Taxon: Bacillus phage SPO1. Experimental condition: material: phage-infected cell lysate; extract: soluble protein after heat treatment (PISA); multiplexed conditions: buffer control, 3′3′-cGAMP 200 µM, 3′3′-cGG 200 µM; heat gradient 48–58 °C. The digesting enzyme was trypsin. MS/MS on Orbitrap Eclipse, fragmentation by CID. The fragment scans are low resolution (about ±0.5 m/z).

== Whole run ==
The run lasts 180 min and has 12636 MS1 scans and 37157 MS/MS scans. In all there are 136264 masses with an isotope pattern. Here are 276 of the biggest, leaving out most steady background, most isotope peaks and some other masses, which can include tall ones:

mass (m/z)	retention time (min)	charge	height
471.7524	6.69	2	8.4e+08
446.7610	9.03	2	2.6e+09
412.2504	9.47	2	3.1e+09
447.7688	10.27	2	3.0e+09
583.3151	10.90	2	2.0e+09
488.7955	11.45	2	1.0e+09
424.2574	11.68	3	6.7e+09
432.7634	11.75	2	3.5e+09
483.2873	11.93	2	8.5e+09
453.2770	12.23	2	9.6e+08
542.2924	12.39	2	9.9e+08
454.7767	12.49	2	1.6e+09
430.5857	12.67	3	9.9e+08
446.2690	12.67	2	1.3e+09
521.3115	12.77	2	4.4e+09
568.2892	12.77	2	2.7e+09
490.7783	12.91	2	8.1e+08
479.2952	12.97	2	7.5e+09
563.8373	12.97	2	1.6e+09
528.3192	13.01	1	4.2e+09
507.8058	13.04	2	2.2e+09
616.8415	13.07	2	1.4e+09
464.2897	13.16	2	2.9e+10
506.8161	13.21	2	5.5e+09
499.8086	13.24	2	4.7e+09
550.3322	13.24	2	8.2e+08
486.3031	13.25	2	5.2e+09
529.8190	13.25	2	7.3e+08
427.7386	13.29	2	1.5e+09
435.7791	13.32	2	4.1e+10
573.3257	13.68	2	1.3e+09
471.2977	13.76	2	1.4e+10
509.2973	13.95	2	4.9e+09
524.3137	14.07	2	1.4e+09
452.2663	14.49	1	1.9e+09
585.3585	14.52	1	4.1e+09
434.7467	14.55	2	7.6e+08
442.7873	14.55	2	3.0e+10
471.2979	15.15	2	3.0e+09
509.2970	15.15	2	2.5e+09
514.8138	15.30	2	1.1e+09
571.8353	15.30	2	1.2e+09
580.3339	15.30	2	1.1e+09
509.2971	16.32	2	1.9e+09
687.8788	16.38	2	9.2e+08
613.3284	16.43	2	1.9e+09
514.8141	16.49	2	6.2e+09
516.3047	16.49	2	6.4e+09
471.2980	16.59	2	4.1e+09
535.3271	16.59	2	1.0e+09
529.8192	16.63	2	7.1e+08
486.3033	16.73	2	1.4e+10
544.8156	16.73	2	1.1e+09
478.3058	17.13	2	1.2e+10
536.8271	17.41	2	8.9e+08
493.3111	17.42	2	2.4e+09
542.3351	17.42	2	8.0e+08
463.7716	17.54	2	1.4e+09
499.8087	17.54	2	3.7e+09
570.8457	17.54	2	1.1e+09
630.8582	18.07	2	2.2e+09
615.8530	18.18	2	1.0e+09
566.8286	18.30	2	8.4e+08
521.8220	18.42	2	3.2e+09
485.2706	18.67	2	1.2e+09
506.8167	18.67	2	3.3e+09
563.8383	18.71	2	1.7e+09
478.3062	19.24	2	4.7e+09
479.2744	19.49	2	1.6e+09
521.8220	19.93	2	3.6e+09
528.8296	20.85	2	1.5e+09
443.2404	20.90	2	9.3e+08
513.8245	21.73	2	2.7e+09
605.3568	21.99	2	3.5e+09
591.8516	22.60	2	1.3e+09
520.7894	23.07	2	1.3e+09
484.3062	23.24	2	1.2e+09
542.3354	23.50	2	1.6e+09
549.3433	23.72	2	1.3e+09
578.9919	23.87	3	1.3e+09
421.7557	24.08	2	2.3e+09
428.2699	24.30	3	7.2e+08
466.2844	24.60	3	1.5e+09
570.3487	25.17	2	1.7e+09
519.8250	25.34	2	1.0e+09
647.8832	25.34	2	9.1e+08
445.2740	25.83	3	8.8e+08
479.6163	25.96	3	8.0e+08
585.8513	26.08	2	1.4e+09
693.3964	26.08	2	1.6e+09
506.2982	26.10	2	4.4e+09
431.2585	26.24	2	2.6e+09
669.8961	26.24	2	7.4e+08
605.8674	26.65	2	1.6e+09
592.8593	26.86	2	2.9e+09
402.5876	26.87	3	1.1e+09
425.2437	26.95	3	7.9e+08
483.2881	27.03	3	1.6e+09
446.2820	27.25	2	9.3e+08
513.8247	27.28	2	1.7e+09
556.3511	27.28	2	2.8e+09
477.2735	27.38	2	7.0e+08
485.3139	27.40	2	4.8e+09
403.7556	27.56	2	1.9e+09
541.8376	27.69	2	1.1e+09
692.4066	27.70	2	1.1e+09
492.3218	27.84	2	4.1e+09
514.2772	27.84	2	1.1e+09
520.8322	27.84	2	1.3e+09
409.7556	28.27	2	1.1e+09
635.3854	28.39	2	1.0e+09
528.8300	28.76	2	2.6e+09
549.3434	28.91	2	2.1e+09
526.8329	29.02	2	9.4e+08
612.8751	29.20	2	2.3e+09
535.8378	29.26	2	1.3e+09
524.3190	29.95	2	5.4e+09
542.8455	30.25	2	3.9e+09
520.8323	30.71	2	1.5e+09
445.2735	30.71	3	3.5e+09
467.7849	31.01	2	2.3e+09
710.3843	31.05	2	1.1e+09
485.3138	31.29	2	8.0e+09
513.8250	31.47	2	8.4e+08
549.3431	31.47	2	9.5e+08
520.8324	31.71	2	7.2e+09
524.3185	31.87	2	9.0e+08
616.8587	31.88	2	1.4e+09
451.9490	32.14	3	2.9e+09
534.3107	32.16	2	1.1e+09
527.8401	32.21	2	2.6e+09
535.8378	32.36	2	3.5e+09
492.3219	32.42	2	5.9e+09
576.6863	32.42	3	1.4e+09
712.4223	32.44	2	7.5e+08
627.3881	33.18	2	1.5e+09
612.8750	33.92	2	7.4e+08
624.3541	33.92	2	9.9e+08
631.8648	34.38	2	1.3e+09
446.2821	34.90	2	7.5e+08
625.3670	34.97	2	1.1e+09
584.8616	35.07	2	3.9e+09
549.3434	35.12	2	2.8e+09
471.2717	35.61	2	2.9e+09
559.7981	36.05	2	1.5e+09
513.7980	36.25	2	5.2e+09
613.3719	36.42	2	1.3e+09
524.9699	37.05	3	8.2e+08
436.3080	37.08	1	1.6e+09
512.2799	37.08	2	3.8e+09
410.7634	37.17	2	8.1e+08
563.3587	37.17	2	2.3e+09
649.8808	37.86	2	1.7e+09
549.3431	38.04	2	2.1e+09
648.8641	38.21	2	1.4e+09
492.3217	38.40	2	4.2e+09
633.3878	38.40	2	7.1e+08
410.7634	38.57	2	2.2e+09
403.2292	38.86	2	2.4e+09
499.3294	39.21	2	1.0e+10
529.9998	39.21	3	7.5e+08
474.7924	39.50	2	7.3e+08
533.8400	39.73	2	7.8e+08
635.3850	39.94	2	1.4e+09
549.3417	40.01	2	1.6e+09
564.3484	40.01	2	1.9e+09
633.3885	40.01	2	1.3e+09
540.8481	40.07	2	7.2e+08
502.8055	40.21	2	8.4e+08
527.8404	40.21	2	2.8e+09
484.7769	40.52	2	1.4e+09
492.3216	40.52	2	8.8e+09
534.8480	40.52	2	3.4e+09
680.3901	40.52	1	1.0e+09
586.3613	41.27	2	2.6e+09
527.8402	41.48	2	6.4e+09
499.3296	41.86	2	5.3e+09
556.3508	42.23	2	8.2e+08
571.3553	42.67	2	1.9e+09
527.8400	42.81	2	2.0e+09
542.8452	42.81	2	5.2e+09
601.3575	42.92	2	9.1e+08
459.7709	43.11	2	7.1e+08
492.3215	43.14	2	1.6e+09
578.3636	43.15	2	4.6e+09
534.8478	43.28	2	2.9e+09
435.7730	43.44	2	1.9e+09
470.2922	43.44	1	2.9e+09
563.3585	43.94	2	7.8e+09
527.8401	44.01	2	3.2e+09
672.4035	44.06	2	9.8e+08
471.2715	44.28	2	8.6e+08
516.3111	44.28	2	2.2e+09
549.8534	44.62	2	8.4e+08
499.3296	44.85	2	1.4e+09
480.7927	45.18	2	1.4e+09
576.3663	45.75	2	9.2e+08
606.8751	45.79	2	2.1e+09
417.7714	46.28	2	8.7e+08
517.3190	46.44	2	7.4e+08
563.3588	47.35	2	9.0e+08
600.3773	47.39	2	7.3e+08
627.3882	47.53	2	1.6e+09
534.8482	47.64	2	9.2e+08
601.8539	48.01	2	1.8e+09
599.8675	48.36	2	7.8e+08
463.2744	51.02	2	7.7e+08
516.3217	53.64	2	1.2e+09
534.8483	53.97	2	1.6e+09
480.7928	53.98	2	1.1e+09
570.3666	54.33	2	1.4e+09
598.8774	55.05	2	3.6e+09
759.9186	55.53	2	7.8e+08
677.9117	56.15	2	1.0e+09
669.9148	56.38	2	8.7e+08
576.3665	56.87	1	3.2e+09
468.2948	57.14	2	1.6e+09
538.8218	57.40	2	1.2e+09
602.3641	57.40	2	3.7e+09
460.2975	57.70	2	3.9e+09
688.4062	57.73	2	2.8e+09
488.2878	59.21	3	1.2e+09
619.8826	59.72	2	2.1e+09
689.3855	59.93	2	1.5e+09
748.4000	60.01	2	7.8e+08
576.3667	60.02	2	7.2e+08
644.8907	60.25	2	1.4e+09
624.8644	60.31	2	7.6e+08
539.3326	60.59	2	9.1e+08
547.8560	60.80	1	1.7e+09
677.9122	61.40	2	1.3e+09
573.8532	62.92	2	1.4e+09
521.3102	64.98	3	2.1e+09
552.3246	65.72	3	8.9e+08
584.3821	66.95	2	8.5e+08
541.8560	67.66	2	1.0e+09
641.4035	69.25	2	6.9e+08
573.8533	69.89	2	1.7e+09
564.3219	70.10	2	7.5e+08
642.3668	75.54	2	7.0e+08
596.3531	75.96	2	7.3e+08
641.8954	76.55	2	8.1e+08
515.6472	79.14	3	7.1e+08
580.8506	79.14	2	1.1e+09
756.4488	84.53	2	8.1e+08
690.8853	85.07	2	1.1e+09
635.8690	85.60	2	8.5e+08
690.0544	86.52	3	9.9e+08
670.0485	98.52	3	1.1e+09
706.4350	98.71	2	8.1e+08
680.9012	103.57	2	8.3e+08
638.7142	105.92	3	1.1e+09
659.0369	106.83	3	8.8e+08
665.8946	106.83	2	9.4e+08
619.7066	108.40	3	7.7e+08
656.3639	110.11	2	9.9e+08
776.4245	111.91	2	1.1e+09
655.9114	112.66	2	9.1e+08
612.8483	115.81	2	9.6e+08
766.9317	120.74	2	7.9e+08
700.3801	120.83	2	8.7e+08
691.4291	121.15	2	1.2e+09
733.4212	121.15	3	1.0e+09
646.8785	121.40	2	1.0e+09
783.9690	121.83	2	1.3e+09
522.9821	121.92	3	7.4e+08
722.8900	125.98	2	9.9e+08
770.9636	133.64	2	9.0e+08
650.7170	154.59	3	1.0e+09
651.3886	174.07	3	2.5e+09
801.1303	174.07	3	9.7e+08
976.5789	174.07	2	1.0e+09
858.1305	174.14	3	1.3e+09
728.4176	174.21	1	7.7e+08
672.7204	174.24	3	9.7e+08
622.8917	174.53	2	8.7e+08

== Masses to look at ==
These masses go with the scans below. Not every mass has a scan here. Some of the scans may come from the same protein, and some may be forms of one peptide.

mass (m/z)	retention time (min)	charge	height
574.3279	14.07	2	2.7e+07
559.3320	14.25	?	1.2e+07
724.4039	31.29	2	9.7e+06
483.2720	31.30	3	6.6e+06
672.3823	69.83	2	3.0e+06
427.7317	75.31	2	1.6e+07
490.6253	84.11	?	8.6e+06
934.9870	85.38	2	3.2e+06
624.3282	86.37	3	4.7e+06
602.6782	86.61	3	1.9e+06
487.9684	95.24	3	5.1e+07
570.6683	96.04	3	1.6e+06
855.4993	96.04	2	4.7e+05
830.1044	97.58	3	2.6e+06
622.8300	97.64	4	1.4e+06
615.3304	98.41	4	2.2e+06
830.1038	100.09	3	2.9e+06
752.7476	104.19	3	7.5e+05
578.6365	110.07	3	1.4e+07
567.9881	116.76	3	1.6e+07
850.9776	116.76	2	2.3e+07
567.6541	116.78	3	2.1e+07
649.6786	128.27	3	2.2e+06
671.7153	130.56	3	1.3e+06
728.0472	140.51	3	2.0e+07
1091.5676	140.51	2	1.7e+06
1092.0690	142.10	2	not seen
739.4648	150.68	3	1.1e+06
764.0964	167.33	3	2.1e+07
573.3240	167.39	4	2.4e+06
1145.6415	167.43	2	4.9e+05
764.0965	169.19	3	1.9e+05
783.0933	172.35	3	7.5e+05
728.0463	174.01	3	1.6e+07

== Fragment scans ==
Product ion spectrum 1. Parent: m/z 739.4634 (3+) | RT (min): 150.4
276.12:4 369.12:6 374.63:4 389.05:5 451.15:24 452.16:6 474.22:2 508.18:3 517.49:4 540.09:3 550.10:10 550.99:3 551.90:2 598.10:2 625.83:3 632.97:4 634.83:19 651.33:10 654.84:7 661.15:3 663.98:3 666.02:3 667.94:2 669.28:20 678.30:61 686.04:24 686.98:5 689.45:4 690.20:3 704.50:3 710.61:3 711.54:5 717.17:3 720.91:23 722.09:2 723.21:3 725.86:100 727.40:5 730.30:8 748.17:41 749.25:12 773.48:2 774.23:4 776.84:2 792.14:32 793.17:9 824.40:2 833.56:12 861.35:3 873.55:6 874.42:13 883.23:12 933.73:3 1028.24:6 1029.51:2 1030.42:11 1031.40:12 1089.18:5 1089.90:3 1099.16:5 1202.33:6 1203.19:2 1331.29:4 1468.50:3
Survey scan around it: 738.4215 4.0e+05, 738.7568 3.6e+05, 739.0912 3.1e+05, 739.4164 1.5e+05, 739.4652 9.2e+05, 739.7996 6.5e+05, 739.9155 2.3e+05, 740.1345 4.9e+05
ID: [+304.2071]-K[+304.2071]PISSFSIPTVK[+304.2071] (prob. 99%)
Annotation:
369.12 b1^2+
374.63 y4^2+
451.15 y1
452.16 y1 13C
550.10 y2
550.99 y2 13C
634.83 b6^2+
651.33 y3
669.28 b7-H2O^2+
678.30 b7^2+
725.86 b8-H2O^2+
730.30 y4-H2O
748.17 y4
749.25 y4 13C
833.56 b10^2+
861.35 y5
874.42 b11-H2O^2+
883.23 b11^2+

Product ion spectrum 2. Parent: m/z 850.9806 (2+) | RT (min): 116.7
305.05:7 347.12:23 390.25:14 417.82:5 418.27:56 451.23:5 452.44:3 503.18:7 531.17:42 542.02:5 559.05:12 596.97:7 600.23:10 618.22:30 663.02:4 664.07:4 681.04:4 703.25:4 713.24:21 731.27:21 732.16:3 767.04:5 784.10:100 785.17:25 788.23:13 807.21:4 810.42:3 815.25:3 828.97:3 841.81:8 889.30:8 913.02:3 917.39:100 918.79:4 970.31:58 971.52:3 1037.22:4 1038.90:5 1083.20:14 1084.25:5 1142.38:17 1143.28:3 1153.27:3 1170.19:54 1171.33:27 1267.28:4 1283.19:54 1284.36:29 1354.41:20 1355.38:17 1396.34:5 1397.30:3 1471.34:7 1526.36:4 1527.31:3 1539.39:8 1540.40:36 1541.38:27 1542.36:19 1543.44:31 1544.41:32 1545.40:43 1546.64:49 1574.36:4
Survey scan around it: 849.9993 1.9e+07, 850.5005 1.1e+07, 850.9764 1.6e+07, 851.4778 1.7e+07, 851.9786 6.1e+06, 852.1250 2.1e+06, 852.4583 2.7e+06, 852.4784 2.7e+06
ID: [+304.2071]-LISIGEPQPDATR (prob. 99%)
Annotation:
347.12 y3
390.25 a1
418.27 b1
503.18 a2
531.17 b2
559.05 y5
600.23 b3-H2O
618.22 b3
703.25 a4
713.24 b4-H2O
731.27 b4
732.16 b4 13C
767.04 y7-NH3
784.10 y7
785.17 y7 13C
788.23 b5
841.81 parent-H2O^2+
889.30 a6
917.39 b6
970.31 y9
1083.20 y10
1084.25 y10 13C
1142.38 b8
1143.28 b8 13C
1153.27 y11-NH3
1170.19 y11
1171.33 y11 13C
1283.19 y12
1284.36 y12 13C
1354.41 b10
1355.38 b10 13C

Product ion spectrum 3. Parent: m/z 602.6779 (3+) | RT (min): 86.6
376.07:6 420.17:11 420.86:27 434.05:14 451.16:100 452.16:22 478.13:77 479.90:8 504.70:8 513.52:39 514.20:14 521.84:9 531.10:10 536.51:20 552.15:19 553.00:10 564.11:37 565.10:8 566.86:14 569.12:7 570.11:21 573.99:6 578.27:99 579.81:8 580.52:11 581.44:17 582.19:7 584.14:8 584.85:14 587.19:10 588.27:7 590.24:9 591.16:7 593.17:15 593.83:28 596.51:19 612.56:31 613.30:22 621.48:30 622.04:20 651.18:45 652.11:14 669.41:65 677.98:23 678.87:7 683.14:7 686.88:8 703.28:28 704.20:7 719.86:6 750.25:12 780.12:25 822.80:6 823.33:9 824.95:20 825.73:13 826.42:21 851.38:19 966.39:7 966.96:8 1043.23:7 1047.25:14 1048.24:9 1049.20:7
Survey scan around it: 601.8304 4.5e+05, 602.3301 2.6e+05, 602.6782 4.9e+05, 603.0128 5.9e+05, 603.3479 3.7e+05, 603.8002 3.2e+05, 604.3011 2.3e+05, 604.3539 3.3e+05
ID: [+304.2071]-ELGVHDAESLK[+304.2071] (prob. 99%)
Annotation:
420.86 b5^2+
434.05 b1
451.16 y1
452.16 y1 13C
478.13 b6^2+
513.52 b7^2+
552.15 y7^2+
564.11 y2
565.10 y2 13C
569.12 b8-H2O^2+
578.27 b8^2+
596.51 parent-H2O^3+
612.56 b9-H2O^2+
651.18 y3
652.11 y3 13C
669.41 b10-H2O^2+
686.88 y10^2+
703.28 b4
704.20 b4 13C
780.12 y4
851.38 y5
966.39 y6

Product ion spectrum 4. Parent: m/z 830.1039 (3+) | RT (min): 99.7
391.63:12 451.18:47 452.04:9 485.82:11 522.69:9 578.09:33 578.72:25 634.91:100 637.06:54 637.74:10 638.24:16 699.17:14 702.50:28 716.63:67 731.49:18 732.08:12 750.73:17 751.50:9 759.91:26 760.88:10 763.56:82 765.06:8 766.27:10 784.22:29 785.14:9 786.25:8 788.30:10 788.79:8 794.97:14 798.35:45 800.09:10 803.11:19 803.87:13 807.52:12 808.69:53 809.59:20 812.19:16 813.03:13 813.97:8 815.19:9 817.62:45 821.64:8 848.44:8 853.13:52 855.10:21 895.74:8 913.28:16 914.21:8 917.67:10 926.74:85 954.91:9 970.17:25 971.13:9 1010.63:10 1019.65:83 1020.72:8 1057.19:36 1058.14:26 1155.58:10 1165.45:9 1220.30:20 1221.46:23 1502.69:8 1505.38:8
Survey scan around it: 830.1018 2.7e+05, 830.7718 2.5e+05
ID: [+304.2071]-GHTVTIGGQLYSDAM[+15.9949]GEK[+304.2071] (prob. 99%)
Annotation:
451.18 y1
452.04 y1 13C
485.82 b7^2+ or y6^2+
578.09 b9^2+
634.91 b10^2+
637.06 y3
699.17 b4
716.63 b11^2+
731.49 y10^2+
750.73 b12-H2O^2+ or y11-H2O^2+
759.91 b12^2+ or y11^2+
784.22 y4
785.14 y4 13C
788.30 y12^2+
800.09 b5
817.62 b13^2+
853.13 b14^2+
855.10 y5
895.74 y14^2+
913.28 b6
914.21 b6 13C
926.74 b15^2+
954.91 b16^2+
970.17 y6
971.13 y6 13C
1019.65 b17^2+
1057.19 y7
1058.14 y7 13C
1220.30 y8

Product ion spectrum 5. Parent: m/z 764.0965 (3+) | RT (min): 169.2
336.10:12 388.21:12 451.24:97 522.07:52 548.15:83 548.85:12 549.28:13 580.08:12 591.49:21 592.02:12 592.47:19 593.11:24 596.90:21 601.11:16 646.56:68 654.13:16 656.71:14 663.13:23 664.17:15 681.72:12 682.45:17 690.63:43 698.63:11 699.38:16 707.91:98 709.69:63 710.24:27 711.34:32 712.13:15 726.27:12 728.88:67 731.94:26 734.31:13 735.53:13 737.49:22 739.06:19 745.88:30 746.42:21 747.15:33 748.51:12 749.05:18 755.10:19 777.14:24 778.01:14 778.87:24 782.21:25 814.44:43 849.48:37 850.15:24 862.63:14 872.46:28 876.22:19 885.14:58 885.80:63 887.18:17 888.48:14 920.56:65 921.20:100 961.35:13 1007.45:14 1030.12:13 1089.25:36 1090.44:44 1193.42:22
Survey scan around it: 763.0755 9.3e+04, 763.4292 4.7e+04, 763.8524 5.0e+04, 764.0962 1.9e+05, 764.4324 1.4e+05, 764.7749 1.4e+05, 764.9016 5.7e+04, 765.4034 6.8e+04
ID: [+304.2071]-LNELLSDPEVVNDPK[+304.2071] (prob. 99%)
Annotation:
451.24 y1
548.15 y2
601.11 y8^2+
663.13 y3
707.91 b10^2+
777.14 y4
778.01 y4 13C
814.44 b12^2+
876.22 y5
920.56 b14^2+
1089.25 b7

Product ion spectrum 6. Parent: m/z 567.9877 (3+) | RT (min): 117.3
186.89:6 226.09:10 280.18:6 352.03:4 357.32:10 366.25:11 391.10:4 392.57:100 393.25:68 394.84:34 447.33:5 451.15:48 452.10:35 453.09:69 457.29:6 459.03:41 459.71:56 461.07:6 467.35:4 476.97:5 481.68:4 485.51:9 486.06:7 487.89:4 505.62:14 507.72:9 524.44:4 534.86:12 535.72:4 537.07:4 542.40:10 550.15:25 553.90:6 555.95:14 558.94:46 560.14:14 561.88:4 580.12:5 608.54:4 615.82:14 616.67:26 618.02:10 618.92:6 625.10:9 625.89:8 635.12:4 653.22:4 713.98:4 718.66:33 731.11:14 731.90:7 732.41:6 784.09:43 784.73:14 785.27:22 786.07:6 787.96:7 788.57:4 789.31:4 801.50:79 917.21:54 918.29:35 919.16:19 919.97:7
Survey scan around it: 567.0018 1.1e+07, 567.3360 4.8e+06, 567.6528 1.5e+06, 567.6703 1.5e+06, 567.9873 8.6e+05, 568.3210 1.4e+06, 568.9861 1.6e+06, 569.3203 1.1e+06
ID: [+304.2071]-LISIGEPQPDATR with an M+1 precursor (prob. 40%)
Annotation:
366.25 b4^2+
392.57 y7^2+
459.71 b6^2+
485.51 y9^2+
507.72 b7^2+
542.40 y10^2+
558.94 y5
618.02 b3
731.11 b4
784.09 y7
917.21 b6
918.29 b6 13C

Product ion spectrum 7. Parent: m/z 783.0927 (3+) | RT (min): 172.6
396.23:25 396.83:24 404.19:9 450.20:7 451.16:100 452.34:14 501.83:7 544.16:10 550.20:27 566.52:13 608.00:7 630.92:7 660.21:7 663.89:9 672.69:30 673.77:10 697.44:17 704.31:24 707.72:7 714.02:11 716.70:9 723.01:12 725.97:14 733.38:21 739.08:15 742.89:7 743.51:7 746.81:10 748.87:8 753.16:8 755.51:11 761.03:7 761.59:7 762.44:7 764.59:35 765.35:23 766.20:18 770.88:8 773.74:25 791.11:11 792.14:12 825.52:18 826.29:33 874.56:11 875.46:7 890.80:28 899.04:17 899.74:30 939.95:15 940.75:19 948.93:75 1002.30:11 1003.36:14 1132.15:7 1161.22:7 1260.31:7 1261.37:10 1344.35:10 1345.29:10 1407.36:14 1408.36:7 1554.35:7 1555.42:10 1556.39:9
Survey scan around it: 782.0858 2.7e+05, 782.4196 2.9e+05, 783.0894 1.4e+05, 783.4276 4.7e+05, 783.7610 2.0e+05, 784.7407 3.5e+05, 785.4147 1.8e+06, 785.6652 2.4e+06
ID: [+304.2071]-LELLTEEQFNEM[+15.9949]VK[+304.2071] (prob. 99%)
Annotation:
451.16 y1
452.34 y1 13C
544.16 y6^2+
550.20 y2
566.52 b7^2+
608.00 y7^2+
630.92 b8^2+
660.21 b3
663.89 y8-H2O^2+
672.69 y8^2+
697.44 y3
704.31 b9^2+
761.59 b10^2+
826.29 y4
874.56 b5
875.46 b5 13C
899.74 b12^2+
939.95 b13-H2O^2+
948.93 b13^2+
1003.36 b6
1260.31 b8
1344.35 y8
1345.29 y8 13C

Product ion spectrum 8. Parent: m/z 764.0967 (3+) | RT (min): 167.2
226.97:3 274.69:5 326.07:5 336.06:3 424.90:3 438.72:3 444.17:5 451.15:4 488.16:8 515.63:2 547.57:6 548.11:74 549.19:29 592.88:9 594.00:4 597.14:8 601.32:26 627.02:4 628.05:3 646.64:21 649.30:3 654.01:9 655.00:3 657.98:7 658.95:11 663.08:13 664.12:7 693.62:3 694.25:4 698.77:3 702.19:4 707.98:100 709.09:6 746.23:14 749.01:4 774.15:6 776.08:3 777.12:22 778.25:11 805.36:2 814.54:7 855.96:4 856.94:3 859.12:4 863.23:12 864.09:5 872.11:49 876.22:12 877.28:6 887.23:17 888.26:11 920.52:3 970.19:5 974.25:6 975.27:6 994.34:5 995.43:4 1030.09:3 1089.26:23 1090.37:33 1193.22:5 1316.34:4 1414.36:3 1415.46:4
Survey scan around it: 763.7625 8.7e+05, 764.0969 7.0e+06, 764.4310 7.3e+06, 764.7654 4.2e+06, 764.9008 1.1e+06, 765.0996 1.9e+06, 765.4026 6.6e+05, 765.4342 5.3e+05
The same precursor as scan 5, but 2 min earlier. Shared peaks include scan 5's b7, b10^2+, y1, y2, y3, y4, y5 and y8^2+.
ID: [+304.2071]-LNELLSDPEVVNDPK[+304.2071] (prob. 99%)
Annotation:
451.15 y1
548.11 y2
549.19 y2 13C
601.32 y8^2+
658.95 y9^2+
663.08 y3
664.12 y3 13C
702.19 y10^2+
707.98 b10^2+
746.23 a4
774.15 b4
777.12 y4
778.25 y4 13C
863.23 b13-H2O^2+ or b13-NH3^2+
872.11 b13^2+
876.22 y5
877.28 y5 13C
887.23 b5
888.26 b5 13C
974.25 b6
1089.26 b7
1316.34 y9
1414.36 b10

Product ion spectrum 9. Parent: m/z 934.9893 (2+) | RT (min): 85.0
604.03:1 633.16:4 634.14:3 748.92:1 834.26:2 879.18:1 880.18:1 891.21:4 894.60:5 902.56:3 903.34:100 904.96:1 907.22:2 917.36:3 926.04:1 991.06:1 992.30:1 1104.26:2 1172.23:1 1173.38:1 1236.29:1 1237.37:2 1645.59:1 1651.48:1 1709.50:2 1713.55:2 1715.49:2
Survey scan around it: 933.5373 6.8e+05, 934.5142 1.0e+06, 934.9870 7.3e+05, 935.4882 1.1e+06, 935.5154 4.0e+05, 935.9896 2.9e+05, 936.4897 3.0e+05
ID: [+304.2071]-SM[+15.9949]NIILEDTAQGTR (prob. 60%)
Annotation:
633.16 y6

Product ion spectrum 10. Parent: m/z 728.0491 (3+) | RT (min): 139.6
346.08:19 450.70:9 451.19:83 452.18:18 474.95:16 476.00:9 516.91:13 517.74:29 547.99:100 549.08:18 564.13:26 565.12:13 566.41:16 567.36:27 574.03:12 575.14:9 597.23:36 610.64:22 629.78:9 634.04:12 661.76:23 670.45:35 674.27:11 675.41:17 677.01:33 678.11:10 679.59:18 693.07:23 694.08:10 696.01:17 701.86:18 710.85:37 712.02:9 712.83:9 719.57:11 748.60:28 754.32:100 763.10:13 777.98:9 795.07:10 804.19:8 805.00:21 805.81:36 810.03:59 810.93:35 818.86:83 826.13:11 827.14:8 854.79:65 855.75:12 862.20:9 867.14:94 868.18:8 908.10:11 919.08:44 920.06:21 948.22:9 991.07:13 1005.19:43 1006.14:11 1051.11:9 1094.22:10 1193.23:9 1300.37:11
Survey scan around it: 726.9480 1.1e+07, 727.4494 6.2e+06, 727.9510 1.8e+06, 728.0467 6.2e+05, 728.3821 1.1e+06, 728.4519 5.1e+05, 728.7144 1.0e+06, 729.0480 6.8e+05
ID: [+304.2071]-TLEEGQAVSFEIVEGNR (prob. 90%)
Annotation:
346.08 y3
610.64 b9^2+ or y11^2+
748.60 b11^2+
805.00 b12^2+
854.79 b13^2+
919.08 b14^2+

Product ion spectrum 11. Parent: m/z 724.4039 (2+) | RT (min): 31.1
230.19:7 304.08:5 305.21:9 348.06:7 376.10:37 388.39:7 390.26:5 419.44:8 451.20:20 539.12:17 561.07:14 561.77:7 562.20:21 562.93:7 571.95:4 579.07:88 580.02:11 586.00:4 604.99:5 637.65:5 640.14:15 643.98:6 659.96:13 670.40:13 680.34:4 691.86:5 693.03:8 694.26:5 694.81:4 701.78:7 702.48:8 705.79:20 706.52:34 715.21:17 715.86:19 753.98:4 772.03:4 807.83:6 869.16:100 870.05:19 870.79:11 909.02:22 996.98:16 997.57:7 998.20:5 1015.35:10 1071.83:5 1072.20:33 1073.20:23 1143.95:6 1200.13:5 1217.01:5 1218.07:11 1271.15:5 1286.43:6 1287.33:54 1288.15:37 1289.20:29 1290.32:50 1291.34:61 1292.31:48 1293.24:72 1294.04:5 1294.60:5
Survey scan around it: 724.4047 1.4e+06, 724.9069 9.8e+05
ID: [+304.2071]-AYTNDQK[+304.2071] (prob. 98%)
Annotation:
348.06 a1
376.10 b1
451.20 y1
539.12 b2
561.07 y2-H2O
562.20 y2-NH3
579.07 y2
580.02 y2 13C
640.14 b3
715.21 parent-H2O^2+
869.16 b5
870.05 b5 13C
909.02 y5
1072.20 y6
1073.20 y6 13C

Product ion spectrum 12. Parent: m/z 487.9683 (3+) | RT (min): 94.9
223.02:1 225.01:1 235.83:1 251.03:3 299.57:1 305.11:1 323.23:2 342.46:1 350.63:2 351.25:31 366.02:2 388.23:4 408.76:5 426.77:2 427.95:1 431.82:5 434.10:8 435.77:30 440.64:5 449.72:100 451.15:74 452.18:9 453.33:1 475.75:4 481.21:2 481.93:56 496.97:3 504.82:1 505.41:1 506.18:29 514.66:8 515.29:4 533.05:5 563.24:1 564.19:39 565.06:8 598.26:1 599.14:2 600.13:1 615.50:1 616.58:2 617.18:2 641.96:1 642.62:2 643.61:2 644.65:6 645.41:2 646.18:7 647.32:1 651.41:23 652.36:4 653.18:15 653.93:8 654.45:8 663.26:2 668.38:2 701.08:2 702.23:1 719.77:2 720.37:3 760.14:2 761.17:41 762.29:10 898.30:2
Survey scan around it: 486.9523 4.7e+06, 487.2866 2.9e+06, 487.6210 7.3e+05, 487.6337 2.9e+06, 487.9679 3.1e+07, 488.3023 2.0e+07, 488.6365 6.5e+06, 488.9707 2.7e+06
ID: [+304.2071]-EVLDHLK[+304.2071] (prob. 99%)
Annotation:
351.25 y3^2+
408.76 y4^2+
434.10 b1
440.64 b5-H2O^2+
449.72 b5^2+
451.15 y1
452.18 y1 13C
481.93 parent-H2O^3+
514.66 y6^2+
533.05 b2
564.19 y2
565.06 y2 13C
646.18 b3
647.32 b3 13C
761.17 b4
762.29 b4 13C

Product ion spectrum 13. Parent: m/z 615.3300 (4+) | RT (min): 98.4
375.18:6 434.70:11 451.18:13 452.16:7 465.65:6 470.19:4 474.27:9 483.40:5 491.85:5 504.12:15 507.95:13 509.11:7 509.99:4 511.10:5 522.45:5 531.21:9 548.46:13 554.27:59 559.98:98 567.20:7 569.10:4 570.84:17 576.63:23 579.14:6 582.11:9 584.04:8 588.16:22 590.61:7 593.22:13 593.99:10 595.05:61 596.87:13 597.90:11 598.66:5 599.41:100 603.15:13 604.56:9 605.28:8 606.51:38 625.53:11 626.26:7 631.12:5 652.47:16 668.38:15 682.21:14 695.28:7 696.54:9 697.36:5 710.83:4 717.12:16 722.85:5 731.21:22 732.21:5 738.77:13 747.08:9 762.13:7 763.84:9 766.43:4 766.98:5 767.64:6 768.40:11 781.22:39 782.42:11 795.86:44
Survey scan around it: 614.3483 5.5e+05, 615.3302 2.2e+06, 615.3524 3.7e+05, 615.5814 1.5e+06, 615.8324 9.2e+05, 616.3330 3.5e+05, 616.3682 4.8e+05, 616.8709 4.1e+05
ID: [+304.2071]-TLM[+15.9949]DTRPDILNHNIETVR (prob. 95%)
Annotation:
375.18 y3
434.70 y7^2+
504.12 y4
548.46 y9^2+
559.98 y14^3+
682.21 b9^2+
710.83 y12^2+
731.21 y6
732.21 y6 13C
738.77 b10^2+
781.22 b4
795.86 b11^2+

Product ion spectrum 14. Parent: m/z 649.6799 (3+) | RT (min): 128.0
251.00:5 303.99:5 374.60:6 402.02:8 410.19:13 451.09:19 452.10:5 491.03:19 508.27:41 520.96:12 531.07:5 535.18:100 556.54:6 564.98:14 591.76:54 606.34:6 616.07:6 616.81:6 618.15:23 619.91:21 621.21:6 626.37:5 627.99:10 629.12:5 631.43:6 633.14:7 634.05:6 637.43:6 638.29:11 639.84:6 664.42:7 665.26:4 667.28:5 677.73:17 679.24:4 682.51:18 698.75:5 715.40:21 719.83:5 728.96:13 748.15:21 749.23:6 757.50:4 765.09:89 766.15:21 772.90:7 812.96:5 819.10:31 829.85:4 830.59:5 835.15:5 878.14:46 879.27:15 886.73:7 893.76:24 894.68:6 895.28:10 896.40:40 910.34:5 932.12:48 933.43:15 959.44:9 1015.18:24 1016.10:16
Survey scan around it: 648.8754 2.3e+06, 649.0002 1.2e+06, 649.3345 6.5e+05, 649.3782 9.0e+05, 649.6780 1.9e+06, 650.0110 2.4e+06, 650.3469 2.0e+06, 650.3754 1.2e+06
ID: [+304.2071]-ADEQAIHIFSENLR (prob. 99%)
Annotation:
402.02 y3
491.03 b2
508.27 y8^2+
531.07 y4
535.18 b7^2+
564.98 y9^2+
591.76 b8^2+
618.15 y5
619.91 b3
728.96 y12^2+
748.15 b4
749.23 b4 13C
765.09 y6
766.15 y6 13C
819.10 b5
878.14 y7
879.27 y7 13C
886.73 b13^2+
932.12 b6
1015.18 y8
1016.10 y8 13C

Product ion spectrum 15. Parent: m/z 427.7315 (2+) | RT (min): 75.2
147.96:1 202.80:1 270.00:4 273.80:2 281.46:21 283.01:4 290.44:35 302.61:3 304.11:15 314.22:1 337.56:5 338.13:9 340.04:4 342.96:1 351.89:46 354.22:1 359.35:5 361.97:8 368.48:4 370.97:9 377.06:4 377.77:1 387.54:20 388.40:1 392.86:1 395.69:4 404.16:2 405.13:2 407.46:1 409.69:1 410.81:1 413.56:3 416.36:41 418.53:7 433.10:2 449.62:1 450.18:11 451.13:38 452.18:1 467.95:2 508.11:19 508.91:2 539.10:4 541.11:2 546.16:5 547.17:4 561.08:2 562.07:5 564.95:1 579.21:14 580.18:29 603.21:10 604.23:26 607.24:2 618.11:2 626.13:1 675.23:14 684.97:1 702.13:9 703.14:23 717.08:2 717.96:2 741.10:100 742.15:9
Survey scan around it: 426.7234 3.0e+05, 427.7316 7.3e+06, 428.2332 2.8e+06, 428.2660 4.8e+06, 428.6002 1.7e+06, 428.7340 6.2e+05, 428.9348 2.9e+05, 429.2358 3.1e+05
ID: none found

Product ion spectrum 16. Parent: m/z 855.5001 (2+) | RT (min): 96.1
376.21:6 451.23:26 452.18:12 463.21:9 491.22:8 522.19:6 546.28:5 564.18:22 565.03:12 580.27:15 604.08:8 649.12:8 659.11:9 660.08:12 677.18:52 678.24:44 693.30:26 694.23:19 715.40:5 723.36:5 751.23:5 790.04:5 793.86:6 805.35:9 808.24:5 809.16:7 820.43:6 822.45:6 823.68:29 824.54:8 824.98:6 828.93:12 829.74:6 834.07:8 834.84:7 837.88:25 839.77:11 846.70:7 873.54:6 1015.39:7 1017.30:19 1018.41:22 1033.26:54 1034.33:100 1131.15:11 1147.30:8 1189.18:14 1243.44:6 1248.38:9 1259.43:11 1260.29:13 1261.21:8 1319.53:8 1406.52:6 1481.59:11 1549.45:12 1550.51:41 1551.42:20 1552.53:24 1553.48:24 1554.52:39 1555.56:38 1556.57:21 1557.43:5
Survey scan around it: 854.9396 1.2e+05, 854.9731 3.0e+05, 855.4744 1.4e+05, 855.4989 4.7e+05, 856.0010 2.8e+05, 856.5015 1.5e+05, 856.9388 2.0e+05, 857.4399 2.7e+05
ID: [+304.2071]-SATLPQDIEK[+304.2071] (prob. 99%)
Annotation:
451.23 y1
463.21 b2
546.28 b3-H2O
564.18 b3
580.27 y2
660.08 y9^2+
677.18 b4
693.30 y3
808.24 y4
1015.39 y6-H2O
1017.30 b7
1033.26 y6
1259.43 b9

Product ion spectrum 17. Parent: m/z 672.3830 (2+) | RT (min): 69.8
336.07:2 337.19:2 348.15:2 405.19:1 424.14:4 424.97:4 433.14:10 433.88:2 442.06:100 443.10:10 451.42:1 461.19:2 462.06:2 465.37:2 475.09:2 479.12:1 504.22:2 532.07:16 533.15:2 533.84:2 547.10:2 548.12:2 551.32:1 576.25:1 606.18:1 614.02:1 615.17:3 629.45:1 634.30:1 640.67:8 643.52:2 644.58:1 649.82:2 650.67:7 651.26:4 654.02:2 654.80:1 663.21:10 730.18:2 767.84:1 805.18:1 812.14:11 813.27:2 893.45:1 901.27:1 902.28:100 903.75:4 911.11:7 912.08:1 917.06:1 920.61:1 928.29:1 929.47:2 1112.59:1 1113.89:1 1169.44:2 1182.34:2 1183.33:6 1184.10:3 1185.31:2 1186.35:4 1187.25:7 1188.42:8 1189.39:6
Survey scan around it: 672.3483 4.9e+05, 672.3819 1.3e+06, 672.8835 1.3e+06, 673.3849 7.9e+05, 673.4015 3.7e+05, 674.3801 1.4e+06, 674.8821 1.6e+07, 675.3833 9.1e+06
ID: [+304.2071]-QVPTGDPLGR (prob. 99%)
Annotation:
424.14 y4-H2O
433.14 b1
442.06 y4
443.10 y4 13C
504.22 a2
532.07 b2
533.15 b2 13C
663.21 parent-H2O^2+
812.14 y8
813.27 y8 13C
902.28 b6
911.11 y9
912.08 y9 13C
1169.44 b9

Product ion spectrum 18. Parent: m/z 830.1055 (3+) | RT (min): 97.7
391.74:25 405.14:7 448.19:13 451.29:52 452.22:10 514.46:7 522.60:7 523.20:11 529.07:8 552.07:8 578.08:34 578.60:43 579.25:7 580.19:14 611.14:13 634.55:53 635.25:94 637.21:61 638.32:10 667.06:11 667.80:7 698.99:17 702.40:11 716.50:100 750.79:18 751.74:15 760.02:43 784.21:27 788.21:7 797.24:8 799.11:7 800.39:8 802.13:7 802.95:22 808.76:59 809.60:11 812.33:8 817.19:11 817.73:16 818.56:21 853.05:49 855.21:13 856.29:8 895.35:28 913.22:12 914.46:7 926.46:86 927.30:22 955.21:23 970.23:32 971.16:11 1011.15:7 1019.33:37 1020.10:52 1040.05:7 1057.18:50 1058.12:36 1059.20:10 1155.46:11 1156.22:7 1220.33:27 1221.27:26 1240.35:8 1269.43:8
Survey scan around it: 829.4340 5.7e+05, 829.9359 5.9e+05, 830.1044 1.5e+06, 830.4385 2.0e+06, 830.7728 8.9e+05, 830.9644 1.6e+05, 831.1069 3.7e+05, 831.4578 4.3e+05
The same precursor as scan 4, but 2 min earlier. The peaks in common include that scan's y1, y3, y4, y5, y6, y7, y8 and y12^2+.
ID: [+304.2071]-GHTVTIGGQLYSDAM[+15.9949]GEK[+304.2071] (prob. 99%)
Annotation:
451.29 y1
452.22 y1 13C
529.07 y7^2+
578.60 b9^2+
580.19 y2
635.25 b10^2+
637.21 y3
638.32 y3 13C
667.06 y9^2+
716.50 b11^2+
750.79 b12-H2O^2+ or y11-H2O^2+
760.02 b12^2+ or y11^2+
784.21 y4
788.21 y12^2+
800.39 b5
817.73 b13^2+
853.05 b14^2+
855.21 y5
856.29 y5 13C
895.35 y14^2+ or b6-H2O
913.22 b6
926.46 b15^2+
955.21 b16^2+
970.23 y6
971.16 y6 13C
1019.33 b17^2+
1057.18 y7
1058.12 y7 13C
1155.46 b9
1220.33 y8
1221.27 y8 13C

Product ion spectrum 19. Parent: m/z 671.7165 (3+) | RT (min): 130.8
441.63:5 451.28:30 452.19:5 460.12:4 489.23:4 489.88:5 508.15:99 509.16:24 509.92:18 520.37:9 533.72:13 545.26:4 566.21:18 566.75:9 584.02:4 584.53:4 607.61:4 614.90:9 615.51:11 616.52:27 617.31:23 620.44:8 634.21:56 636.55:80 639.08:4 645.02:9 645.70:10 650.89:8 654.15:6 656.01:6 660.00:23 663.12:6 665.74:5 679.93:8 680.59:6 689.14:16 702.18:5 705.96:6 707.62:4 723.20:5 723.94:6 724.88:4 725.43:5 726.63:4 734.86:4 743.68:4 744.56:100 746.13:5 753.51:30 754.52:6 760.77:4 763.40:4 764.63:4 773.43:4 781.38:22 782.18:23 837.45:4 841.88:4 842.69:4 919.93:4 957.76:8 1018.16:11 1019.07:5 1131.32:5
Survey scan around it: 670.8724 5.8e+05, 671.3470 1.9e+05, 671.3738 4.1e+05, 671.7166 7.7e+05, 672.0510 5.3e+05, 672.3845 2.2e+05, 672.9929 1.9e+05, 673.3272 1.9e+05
ID: [+304.2071]-LDDGTIVLTGSEGK[+304.2071] (prob. 99%)
Annotation:
451.28 y1
452.19 y1 13C
508.15 y2
509.16 y2 13C
566.21 b8^2+
620.44 a3 or y3-NH3
636.55 b10-H2O^2+
645.70 b10^2+ or y10-H2O^2+
689.14 b11^2+
744.56 b12-H2O^2+
753.51 b12^2+
763.40 y5-H2O
781.38 y5
782.18 b13^2+

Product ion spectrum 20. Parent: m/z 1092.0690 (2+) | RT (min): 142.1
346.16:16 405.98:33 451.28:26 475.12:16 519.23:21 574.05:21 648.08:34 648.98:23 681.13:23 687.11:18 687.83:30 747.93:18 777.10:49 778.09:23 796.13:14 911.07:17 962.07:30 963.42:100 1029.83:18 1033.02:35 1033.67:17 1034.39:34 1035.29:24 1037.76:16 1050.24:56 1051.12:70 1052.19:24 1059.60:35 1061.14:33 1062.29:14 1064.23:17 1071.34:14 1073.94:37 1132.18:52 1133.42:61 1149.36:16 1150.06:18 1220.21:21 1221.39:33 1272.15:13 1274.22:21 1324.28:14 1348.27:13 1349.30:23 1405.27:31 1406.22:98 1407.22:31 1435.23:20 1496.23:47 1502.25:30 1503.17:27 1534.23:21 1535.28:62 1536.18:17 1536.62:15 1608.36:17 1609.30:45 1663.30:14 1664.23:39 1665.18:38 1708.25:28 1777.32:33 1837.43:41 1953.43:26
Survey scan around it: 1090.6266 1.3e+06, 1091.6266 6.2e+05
ID: [+304.2071]-TLEEGQAVSFEIVEGNR with an M+1 precursor (prob. 99%)
Annotation:
346.16 y3
405.98 b1
475.12 y4
519.23 b2
574.05 y5
648.08 b3
687.11 y6
777.10 b4
778.09 b4 13C
963.42 y8
1033.67 b7
1050.24 y9
1149.36 y10

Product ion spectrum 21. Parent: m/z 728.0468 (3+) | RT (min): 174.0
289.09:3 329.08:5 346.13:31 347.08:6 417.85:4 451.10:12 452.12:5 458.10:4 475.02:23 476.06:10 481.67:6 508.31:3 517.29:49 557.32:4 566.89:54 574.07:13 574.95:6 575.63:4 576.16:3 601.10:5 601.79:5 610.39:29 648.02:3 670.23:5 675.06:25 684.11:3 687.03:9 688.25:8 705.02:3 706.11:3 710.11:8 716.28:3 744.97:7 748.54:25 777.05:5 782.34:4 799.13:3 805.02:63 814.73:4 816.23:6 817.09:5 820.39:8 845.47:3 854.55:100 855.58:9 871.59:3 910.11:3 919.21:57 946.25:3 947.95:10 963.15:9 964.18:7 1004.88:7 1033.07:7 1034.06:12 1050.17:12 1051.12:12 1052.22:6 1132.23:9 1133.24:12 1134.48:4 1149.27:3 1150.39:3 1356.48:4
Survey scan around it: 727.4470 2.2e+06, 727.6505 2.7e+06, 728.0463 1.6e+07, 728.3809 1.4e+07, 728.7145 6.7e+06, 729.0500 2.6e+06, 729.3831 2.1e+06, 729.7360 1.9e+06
The same precursor as scan 10, but 34 min later. Recurring here: scan 10's b11^2+, b12^2+, b13^2+, b14^2+ and y3.
ID: [+304.2071]-TLEEGQAVSFEIVEGNR (prob. 99%)
Annotation:
346.13 y3
475.02 y4
517.29 b7^2+ or y9-NH3^2+
566.89 b8^2+
574.07 y5
610.39 y11^2+ or b9^2+
648.02 b3
687.03 y6
748.54 b11^2+
777.05 b4
799.13 y7-NH3
805.02 b12^2+
854.55 b13^2+
919.21 b14^2+
963.15 y8
964.18 y8 13C
1050.17 y9
1132.23 b8
1149.27 y10

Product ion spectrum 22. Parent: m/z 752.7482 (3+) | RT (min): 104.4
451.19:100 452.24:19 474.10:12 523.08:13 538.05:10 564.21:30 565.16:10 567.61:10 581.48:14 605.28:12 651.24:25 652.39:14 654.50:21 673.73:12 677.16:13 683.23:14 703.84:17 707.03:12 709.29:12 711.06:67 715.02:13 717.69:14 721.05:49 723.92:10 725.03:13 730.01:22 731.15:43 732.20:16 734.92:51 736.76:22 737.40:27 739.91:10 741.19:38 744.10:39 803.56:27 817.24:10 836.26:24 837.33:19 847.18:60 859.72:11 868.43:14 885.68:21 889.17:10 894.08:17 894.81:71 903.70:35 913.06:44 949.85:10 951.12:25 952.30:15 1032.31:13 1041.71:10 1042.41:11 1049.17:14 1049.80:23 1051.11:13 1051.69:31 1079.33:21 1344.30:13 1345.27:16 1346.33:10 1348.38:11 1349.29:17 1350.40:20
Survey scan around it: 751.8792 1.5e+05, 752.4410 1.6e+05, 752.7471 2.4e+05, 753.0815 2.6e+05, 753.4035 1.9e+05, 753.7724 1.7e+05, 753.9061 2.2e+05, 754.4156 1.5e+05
ID: [+304.2071]-LAEQASSSNDIGQSLK[+304.2071] (prob. 90%)
Annotation:
451.19 y1
452.24 y1 13C
564.21 y2
565.16 y2 13C
651.24 y3
652.39 y3 13C
654.50 b10^2+
677.16 y10^2+
711.06 b11^2+
803.56 b13^2+
817.24 b5
836.26 y5
847.18 b14^2+
903.70 b15^2+

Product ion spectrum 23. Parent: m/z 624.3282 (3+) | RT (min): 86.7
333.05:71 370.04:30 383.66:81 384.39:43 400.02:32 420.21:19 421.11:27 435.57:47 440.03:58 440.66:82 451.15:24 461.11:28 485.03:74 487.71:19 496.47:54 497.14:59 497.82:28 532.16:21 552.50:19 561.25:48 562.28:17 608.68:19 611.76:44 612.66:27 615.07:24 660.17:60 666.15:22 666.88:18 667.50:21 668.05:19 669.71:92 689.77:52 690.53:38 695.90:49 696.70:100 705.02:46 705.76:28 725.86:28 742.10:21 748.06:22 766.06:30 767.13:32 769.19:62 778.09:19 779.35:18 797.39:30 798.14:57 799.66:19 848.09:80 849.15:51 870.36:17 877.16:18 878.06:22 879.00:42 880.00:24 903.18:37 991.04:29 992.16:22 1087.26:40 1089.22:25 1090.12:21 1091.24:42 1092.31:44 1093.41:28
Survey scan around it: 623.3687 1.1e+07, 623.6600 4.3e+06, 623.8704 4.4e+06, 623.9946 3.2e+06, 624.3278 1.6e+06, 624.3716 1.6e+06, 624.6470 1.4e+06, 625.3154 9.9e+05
ID: [+304.2071]-SM[+15.9949]NIILEDTAQGTR with an M+2 precursor (prob. 90%)
Annotation:
333.05 y3
461.11 y4
532.16 y5
552.50 y10^2+ or b7-H2O^2+
561.25 b7^2+
608.68 y11^2+
666.15 y12^2+
669.71 b9^2+
705.02 b10^2+
769.19 b11^2+
797.39 b12^2+
848.09 b13^2+

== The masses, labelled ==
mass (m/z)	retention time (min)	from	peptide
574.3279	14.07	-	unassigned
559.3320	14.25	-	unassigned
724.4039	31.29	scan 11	[+304.2071]-AYTNDQK[+304.2071]
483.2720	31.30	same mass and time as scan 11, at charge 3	[+304.2071]-AYTNDQK[+304.2071]
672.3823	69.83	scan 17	[+304.2071]-QVPTGDPLGR
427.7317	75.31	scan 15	unassigned
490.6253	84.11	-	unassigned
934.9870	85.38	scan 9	[+304.2071]-SM[+15.9949]NIILEDTAQGTR (uncertain)
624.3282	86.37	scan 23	[+304.2071]-SM[+15.9949]NIILEDTAQGTR with an M+2 precursor
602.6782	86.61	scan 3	[+304.2071]-ELGVHDAESLK[+304.2071]
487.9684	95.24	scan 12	[+304.2071]-EVLDHLK[+304.2071]
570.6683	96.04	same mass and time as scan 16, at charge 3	[+304.2071]-SATLPQDIEK[+304.2071]
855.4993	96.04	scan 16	[+304.2071]-SATLPQDIEK[+304.2071]
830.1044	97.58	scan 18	[+304.2071]-GHTVTIGGQLYSDAM[+15.9949]GEK[+304.2071]
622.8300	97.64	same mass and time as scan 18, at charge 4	[+304.2071]-GHTVTIGGQLYSDAM[+15.9949]GEK[+304.2071]
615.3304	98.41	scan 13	[+304.2071]-TLM[+15.9949]DTRPDILNHNIETVR
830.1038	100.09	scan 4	[+304.2071]-GHTVTIGGQLYSDAM[+15.9949]GEK[+304.2071]
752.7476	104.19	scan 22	[+304.2071]-LAEQASSSNDIGQSLK[+304.2071]
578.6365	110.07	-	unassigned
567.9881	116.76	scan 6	[+304.2071]-LISIGEPQPDATR with an M+1 precursor (only a guess)
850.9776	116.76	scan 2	[+304.2071]-LISIGEPQPDATR
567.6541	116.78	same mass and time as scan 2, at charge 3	[+304.2071]-LISIGEPQPDATR
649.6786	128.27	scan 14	[+304.2071]-ADEQAIHIFSENLR
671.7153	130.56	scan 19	[+304.2071]-LDDGTIVLTGSEGK[+304.2071]
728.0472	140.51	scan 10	[+304.2071]-TLEEGQAVSFEIVEGNR
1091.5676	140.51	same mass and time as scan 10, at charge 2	[+304.2071]-TLEEGQAVSFEIVEGNR
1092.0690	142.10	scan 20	[+304.2071]-TLEEGQAVSFEIVEGNR with an M+1 precursor
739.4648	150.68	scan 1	[+304.2071]-K[+304.2071]PISSFSIPTVK[+304.2071]
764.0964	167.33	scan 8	[+304.2071]-LNELLSDPEVVNDPK[+304.2071]
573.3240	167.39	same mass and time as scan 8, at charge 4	[+304.2071]-LNELLSDPEVVNDPK[+304.2071]
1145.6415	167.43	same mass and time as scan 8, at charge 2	[+304.2071]-LNELLSDPEVVNDPK[+304.2071]
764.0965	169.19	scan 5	[+304.2071]-LNELLSDPEVVNDPK[+304.2071]
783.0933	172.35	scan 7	[+304.2071]-LELLTEEQFNEM[+15.9949]VK[+304.2071]
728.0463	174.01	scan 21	[+304.2071]-TLEEGQAVSFEIVEGNR